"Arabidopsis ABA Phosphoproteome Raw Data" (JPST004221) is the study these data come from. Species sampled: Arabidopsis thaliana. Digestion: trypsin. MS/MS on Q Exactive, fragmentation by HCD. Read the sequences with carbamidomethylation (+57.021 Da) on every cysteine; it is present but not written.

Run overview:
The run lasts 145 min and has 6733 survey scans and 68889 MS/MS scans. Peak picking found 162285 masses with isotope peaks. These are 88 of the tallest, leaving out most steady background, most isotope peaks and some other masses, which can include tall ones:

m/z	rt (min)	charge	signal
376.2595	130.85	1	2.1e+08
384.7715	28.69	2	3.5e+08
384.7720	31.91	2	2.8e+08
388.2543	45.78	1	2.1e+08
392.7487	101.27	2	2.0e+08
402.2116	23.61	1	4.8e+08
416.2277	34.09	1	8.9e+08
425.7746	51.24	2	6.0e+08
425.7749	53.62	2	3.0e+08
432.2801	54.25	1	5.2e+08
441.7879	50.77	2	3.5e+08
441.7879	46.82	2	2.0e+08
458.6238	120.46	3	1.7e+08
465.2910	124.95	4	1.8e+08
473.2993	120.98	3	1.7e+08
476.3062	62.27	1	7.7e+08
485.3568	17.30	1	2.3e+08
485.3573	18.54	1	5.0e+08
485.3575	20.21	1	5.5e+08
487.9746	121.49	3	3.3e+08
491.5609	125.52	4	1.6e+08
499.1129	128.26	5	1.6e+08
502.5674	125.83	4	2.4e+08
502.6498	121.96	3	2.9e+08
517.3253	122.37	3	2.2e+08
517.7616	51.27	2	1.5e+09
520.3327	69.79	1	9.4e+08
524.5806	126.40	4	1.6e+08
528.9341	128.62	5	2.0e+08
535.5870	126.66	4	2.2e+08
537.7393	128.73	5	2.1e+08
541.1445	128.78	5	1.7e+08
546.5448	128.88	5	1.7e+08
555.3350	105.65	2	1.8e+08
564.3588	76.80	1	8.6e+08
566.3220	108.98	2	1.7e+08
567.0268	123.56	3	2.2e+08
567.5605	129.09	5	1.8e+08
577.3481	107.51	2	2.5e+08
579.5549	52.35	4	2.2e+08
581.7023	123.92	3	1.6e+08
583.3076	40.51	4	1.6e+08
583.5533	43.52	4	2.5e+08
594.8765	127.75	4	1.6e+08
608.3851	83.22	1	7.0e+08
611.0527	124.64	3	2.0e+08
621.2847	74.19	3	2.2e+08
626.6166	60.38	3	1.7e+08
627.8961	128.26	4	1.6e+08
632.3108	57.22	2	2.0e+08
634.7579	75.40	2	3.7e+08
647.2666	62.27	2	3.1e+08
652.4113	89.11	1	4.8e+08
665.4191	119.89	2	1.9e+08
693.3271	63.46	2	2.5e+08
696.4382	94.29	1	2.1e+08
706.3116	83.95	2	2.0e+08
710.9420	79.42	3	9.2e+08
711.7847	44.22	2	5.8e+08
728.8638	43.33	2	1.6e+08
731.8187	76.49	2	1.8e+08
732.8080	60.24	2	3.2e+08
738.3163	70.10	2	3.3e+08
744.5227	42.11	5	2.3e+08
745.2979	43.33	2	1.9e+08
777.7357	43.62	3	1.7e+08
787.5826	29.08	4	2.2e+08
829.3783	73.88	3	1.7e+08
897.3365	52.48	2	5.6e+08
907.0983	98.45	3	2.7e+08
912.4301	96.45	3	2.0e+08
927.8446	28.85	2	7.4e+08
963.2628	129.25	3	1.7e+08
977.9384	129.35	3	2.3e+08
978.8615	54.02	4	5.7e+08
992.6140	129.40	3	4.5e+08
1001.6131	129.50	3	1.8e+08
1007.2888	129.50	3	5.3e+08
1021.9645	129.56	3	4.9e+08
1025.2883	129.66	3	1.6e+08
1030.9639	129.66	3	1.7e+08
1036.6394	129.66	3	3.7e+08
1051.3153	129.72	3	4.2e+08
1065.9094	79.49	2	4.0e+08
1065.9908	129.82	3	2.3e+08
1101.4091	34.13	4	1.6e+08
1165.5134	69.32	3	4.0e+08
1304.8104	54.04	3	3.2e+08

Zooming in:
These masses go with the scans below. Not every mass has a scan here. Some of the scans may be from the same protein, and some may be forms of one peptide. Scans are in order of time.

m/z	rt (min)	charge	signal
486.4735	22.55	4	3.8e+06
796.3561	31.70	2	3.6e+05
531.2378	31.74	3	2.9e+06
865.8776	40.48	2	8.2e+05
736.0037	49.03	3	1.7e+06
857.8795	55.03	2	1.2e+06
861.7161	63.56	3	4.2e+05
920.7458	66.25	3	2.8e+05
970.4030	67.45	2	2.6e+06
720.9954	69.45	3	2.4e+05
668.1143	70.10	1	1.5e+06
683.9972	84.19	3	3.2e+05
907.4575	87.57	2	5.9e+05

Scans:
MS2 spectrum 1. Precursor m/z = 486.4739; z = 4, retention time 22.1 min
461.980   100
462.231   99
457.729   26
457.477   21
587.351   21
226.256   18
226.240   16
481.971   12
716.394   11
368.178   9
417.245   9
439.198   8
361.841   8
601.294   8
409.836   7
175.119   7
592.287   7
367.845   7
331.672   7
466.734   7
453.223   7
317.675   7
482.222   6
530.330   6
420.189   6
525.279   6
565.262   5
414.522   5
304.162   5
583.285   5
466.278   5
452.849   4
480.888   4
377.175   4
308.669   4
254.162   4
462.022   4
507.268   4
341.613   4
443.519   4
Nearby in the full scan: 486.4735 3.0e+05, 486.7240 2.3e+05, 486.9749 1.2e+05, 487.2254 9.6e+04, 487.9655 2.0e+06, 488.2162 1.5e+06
Peak identities: y1 175.119 | b2 254.162 | y2 304.162 | b6^2 331.672 | b11^3 409.836 | y3 417.245 | b12^3 452.849 | p-H3PO4^4 461.980 | y8-NH3^2 462.231 | p-H2O^4 481.971 | p-NH3^4 482.222 | b5-H2O 507.268 | b5 525.279 | y4 530.330 | b11-H3PO4^2 565.262 | y5 587.351 | y11-H3PO4^2 592.287 | y6 716.394
Shortlist:
- RPPSSHSS[Phospho]SSHEGLLER: less likely, 35%
- RPPSSHSSS[Phospho]SHEGLIER: less likely, 20%
- RPPSSHSS[Phospho]SSHEGLIER: less likely, 15%
- RPPSSHS[Phospho]SSSHEGLIER: less likely, 15%
Source protein: GYF domain-containing protein (At1g27430, F4HSW8)

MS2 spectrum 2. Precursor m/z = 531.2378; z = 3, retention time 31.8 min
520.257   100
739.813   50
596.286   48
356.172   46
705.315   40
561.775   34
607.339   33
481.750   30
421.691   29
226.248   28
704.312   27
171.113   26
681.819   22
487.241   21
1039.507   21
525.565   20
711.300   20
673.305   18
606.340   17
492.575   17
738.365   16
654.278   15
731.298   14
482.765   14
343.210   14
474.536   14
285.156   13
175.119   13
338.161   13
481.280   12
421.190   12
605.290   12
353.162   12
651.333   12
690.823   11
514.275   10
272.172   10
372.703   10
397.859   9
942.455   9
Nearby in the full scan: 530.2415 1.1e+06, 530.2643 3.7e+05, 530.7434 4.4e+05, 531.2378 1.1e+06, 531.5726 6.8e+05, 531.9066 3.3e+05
Peak identities: b2 171.113 | y1 175.119 | y2 272.172 | b3 285.156 | y12^3 474.536 | y4 514.275 | y9^2 520.257 | p-NH3^3 525.565 | y10-H3PO4^2 561.775 | y11-H3PO4^2 605.290 | y5 651.333 | y11^2 654.278 | y13-H3PO4^2 690.823 | y12^2 711.300 | y13-NH3^2 731.298 | y6 738.365 | y13^2 739.813 | y8 942.455 | y9 1039.507
Shortlist:
- LGNST[Phospho]PGFSHQNPR: highly likely, 95%
Source protein: GYF domain-containing protein (At1g27430, F4HSW8)

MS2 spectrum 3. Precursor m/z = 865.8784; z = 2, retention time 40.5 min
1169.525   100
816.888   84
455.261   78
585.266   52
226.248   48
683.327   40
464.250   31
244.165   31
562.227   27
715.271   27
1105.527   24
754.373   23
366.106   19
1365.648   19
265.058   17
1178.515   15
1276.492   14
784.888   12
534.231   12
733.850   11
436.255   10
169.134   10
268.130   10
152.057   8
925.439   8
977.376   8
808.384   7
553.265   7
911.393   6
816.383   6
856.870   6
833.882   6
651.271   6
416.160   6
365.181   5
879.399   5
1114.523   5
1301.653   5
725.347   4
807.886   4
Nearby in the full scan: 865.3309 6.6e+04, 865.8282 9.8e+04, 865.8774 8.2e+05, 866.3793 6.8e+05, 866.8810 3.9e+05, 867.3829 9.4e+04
Peak identities: y2 244.165 | b2 265.058 | b3-H3PO4 268.130 | b4-H3PO4 365.181 | b3 366.106 | int(PM[Oxidation]GN) 416.160 | y4 455.261 | b5-H3PO4 464.250 | a5 534.231 | y5-NH3 553.265 | b5 562.227 | y11^2 585.266 | y13^2 683.327 | y14^2 733.850 | y7 754.373 | p-H3PO4^2 816.888 | p-CH4SO^2 833.882 | p-H2O^2 856.870 | b9-H3PO4 879.399 | y9 925.439 | b9 977.376 | y11-CH4SO 1105.527 | y11 1169.525 | b12-H3PO4 1178.515 | b12 1276.492 | y13-CH4SO 1301.653 | y13 1365.648
Shortlist:
- S[Phospho]PTPVPM[Oxidation]GNPSDPNPK: almost certain, 99%
Source protein: GYF domain-containing protein (At1g27430, F4HSW8)

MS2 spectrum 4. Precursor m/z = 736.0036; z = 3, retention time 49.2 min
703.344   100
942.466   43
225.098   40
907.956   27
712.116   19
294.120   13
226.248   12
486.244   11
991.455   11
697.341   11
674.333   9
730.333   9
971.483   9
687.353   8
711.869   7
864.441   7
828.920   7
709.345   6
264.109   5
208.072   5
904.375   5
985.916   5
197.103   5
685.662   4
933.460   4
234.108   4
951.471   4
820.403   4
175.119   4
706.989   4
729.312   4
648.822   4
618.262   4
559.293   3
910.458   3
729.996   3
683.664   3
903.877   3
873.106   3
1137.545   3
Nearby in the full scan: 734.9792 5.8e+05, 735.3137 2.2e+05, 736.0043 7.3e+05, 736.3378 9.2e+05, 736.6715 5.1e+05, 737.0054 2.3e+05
Peak identities: y1 175.119 | a2 197.103 | b2 225.098 | b3-H3PO4 294.120 | y7^2 486.244 | y4 559.293 | b11^2 618.262 | y10^2 648.822 | y5 687.353 | p-H3PO4^3 703.344 | y17^3 706.989 | p-H2O^3 729.996 | p-NH3^3 730.333 | y13-NH3^2 820.403 | y13^2 828.920 | y14^2 864.441 | y15^2 907.956 | y16-H3PO4^2 942.466 | y7 971.483 | y16^2 991.455 | b11-H3PO4 1137.545
Shortlist:
- SHS[Phospho]SAGFRPLDFHQQQQR: almost certain, 98%
Source protein: GYF domain-containing protein (At1g27430, F4HSW8)

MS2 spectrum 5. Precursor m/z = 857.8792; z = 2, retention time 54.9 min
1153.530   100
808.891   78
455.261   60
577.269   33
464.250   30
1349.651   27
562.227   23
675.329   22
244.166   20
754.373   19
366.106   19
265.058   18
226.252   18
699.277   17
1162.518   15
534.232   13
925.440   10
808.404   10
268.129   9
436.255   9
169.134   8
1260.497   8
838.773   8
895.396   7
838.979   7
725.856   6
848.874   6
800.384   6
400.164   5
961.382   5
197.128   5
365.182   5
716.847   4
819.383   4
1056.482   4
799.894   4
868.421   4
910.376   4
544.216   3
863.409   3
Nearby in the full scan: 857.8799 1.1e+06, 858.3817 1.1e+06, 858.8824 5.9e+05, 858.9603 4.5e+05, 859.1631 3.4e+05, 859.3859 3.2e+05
Against scan 3, this peptide measures about 16.00 Da lighter. Shared peaks include scan 3's b2, b3, b5, y2, y4, y7 and y9. Moved by the same mass, divided by the ion's charge: that scan's b9 to 961.382, b12 to 1260.497, y11 to 1153.530, y11^2 to 577.269, y13 to 1349.651.
Peak identities: int(PV-CO) 169.134 | int(PV) 197.128 | y2 244.166 | b2 265.058 | b3-H3PO4 268.129 | b4-H3PO4 365.182 | b3 366.106 | int(PMGN) 400.164 | y4 455.261 | b5-H3PO4 464.250 | a5 534.232 | b5-H2O 544.216 | b5 562.227 | y11^2 577.269 | y13^2 675.329 | y14-H2O^2 716.847 | y14^2 725.856 | y7 754.373 | p-H3PO4^2 808.891 | p-H2O^2 848.874 | b9-H3PO4 863.409 | y8 868.421 | y9 925.440 | b9 961.382 | y10 1056.482 | y11 1153.530 | b12-H3PO4 1162.518 | b12 1260.497 | y13 1349.651
Shortlist:
- S[Phospho]PTPVPMGNPSDPNPK: highly likely, 95%
Source protein: GYF domain-containing protein (At1g27430, F4HSW8)

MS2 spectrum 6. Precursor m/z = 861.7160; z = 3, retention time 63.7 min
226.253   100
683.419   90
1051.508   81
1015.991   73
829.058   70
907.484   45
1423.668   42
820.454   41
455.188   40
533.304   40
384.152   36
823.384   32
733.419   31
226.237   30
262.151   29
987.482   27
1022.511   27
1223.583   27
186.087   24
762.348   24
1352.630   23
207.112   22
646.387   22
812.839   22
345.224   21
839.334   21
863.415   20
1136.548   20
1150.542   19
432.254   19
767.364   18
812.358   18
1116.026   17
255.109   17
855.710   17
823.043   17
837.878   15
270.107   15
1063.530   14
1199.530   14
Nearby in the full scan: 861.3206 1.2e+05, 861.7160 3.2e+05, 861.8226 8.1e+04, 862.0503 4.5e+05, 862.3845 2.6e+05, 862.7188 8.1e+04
Peak identities: b2 186.087 | b3-H3PO4 255.109 | y2 262.151 | b4-H3PO4 384.152 | y4 432.254 | b5-H3PO4 455.188 | y5 533.304 | y6 646.387 | y7 733.419 | y8 820.454 | p-H3PO4^3 829.058 | p-H2O^3 855.710 | y9 907.484 | y20^2 987.482 | y21^2 1015.991 | y10 1022.511 | y22^2 1051.508 | y23^2 1116.026 | y11 1136.548 | y24-H3PO4^2 1150.542 | y24^2 1199.530 | y12 1223.583 | y13 1352.630 | y14 1423.668
Shortlist:
- ANS[Phospho]EAGGSVAHVAESNDSSSLTGISR: almost certain, 99%
Source protein: GYF domain-containing protein (At1g27430, F4HSW8)

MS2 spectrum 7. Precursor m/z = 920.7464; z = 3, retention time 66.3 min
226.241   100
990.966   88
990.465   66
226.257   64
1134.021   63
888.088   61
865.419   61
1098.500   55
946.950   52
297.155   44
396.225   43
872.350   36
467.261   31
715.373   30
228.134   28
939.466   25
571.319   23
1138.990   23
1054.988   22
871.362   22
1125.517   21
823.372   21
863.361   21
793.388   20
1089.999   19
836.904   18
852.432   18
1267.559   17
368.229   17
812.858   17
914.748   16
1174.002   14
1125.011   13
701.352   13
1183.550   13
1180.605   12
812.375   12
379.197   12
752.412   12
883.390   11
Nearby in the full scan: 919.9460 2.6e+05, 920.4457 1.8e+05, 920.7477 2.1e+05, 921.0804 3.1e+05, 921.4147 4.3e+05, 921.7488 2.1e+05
Peak identities: b2 228.134 | b3-H3PO4 297.155 | b4-H3PO4 396.225 | b5-H3PO4 467.261 | y5 571.319 | y7 715.373 | y16^2 793.388 | y17^2 836.904 | y8 852.432 | y18^2 865.419 | p-H3PO4^3 888.088 | p-H2O^3 914.748 | y9 939.466 | y19^2 946.950 | y20^2 990.465 | y20^2 iso1 990.966 | y21^2 1054.988 | y22^2 1098.500 | y23-H2O^2 1125.011 | y23-H2O^2 iso1 1125.517 | y23^2 1134.021 | y11 1180.605 | y24^2 1183.550
Shortlist:
- LNS[Phospho]VASESYGSGGAGYQLSHGSPEAVR: almost certain, 99%
Source protein: GYF domain-containing protein (At1g27430, F4HSW8)

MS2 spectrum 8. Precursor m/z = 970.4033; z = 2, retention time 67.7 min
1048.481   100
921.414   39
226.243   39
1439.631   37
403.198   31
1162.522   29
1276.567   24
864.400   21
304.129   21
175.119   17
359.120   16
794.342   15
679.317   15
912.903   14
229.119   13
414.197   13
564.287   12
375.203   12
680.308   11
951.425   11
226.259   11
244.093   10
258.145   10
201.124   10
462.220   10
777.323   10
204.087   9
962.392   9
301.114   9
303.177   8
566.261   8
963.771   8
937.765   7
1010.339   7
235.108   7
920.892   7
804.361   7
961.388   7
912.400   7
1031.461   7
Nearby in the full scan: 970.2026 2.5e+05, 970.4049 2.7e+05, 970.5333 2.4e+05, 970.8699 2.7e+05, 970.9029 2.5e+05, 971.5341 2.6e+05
Peak identities: y1 175.119 | b2 235.108 | int(QD) 244.093 | int(GQD) 301.114 | y2 303.177 | b3-H3PO4 304.129 | b4-H3PO4 403.198 | y4 564.287 | b5-H3PO4 566.261 | y5 679.317 | b6-H3PO4 680.308 | b7-H3PO4 794.342 | y14-H3PO4^2 804.361 | y7 864.400 | p-H3PO4^2 921.414 | y8 951.425 | y9-NH3 1031.461 | y9 1048.481 | y10 1162.522 | y11 1276.567 | y12 1439.631
Shortlist:
- SFS[Phospho]VYNNPSGQDNFQR: highly likely, 95%
Source protein: GYF domain-containing protein (At1g27430, F4HSW8)

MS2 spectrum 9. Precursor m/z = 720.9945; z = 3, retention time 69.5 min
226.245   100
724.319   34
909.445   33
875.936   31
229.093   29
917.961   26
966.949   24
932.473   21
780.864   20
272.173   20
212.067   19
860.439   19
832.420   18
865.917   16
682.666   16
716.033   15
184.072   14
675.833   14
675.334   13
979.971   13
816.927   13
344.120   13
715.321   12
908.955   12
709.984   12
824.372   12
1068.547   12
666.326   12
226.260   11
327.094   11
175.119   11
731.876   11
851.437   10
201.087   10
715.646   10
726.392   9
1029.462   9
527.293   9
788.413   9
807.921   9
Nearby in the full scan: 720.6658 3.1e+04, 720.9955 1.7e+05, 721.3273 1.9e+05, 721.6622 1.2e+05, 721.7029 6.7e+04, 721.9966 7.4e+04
Peak identities: y1 175.119 | b2-NH3 212.067 | b2 229.093 | y2 272.173 | b3-NH3 327.094 | b3 344.120 | y5-H3PO4 527.293 | y15-H3PO4^2 675.334 | y15-H3PO4^2 iso1 675.833 | p-NH3^3 715.321 | y15^2 724.319 | y8-H3PO4 726.392 | y16-H3PO4^2 731.876 | y16^2 780.864 | y17-H3PO4^2 788.413 | y18-H3PO4^2 816.927 | y8 824.372 | y19-H3PO4^2 860.439 | y18^2 865.917 | y19^2 909.445 | y20-H3PO4^2 917.961 | y20^2 966.949 | y12-H3PO4 1068.547
Shortlist:
- NNDSGLLGSHN[Deamidated]GGLGAAS[Phospho]SVPR: highly likely, 90%
Source protein: GYF domain-containing protein (At1g27430, F4HSW8)

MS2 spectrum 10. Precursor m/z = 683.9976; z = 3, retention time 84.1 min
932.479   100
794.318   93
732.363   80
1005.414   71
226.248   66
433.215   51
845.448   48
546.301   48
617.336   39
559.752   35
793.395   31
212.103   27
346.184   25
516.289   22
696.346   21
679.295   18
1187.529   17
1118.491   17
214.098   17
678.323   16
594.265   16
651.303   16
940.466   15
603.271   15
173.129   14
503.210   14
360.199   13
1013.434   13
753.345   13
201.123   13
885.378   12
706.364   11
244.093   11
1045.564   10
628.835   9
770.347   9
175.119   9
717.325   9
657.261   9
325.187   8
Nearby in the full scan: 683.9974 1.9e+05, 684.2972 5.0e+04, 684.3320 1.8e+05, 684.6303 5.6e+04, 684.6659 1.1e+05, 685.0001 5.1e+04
Peak identities: int(IS-CO) 173.129 | y1 175.119 | int(IS) 201.123 | int(PN) 212.103 | int(PNI) 325.187 | y3 346.184 | y4 433.215 | b8^2 503.210 | y5 546.301 | b9^2 559.752 | b10-H2O^2 594.265 | b10^2 603.271 | y6 617.336 | y12^2 628.835 | b11-NH3^2 651.303 | p-NH3^3 678.323 | b5 679.295 | b6-H3PO4 696.346 | b12^2 717.325 | y7 732.363 | b7-H3PO4 793.395 | b6 794.318 | y8 845.448 | y9 932.479 | b8 1005.414 | y10 1045.564 | b9 1118.491 | b10-H2O 1187.529
Shortlist:
- RNS[Phospho]QIDPNISLDALSGNR: almost certain, 99%
Source protein: GYF domain-containing protein (At1g27430, F4HSW8)

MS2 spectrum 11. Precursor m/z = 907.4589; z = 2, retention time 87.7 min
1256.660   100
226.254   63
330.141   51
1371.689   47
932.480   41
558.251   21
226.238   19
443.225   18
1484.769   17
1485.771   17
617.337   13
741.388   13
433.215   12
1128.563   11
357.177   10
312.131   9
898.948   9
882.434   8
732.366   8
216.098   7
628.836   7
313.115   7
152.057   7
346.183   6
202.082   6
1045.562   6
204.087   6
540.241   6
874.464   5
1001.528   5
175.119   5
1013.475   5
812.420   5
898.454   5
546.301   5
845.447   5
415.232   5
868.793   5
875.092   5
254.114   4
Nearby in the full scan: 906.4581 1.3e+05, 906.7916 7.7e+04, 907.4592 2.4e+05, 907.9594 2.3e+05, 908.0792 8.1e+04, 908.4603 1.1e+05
Compared with scan 10, this peptide measures about 236.07 Da lighter. Recurring here: that scan's y4, y5, y6, y7, y8, y9, y10 and y12^2. Moved by the same mass: that scan's b5 to 443.225 (b4 here), b6 to 558.251 (b5 here), b9 to 882.434 (b8 here).
Peak identities: y1 175.119 | b2 202.082 | int(SQ) 216.098 | b3-H2O 312.131 | b3-NH3 313.115 | b3 330.141 | y3 346.183 | int(QID) 357.177 | a4 415.232 | y4 433.215 | b4 443.225 | b5-H2O 540.241 | y5 546.301 | b5 558.251 | y6 617.337 | y12^2 628.836 | y7 732.366 | y8 845.447 | b8 882.434 | p-H2O^2 898.454 | p-NH3^2 898.948 | y9 932.480 | y10 1045.562 | y12 1256.660 | y13 1371.689 | y14 1484.769 | y14 iso1 1485.771
Shortlist:
- NSQIDPNISLDALSGNR: almost certain, 99%
Source protein: GYF domain-containing protein (At1g27430, F4HSW8)

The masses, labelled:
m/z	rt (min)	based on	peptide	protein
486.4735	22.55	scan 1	RPPSSHSS[Phospho]SSHEGLLER (site uncertain)	GYF domain-containing protein (F4HSW8)
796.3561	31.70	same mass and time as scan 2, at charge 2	LGNST[Phospho]PGFSHQNPR	GYF domain-containing protein (F4HSW8)
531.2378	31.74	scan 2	LGNST[Phospho]PGFSHQNPR	GYF domain-containing protein (F4HSW8)
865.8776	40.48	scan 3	S[Phospho]PTPVPM[Oxidation]GNPSDPNPK	GYF domain-containing protein (F4HSW8)
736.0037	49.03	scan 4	SHS[Phospho]SAGFRPLDFHQQQQR	GYF domain-containing protein (F4HSW8)
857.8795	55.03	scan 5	S[Phospho]PTPVPMGNPSDPNPK	GYF domain-containing protein (F4HSW8)
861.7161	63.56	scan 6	ANS[Phospho]EAGGSVAHVAESNDSSSLTGISR	GYF domain-containing protein (F4HSW8)
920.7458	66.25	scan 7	LNS[Phospho]VASESYGSGGAGYQLSHGSPEAVR	GYF domain-containing protein (F4HSW8)
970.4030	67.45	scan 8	SFS[Phospho]VYNNPSGQDNFQR	GYF domain-containing protein (F4HSW8)
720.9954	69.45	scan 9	NNDSGLLGSHN[Deamidated]GGLGAAS[Phospho]SVPR	GYF domain-containing protein (F4HSW8)
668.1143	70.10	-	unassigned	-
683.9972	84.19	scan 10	RNS[Phospho]QIDPNISLDALSGNR	GYF domain-containing protein (F4HSW8)
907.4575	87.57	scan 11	NSQIDPNISLDALSGNR	GYF domain-containing protein (F4HSW8)

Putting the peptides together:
- Scans 1, 2, 3, 4, 5, 6, 7, 8, 9, 10 and 11: 10 peptides of GYF domain-containing protein (At1g27430, F4HSW8). These scans cover residues 50-65, 383-431, 556-597, 720-737, 1003-1020, 1087-1100 and 1373-1389 of its 1492 residues.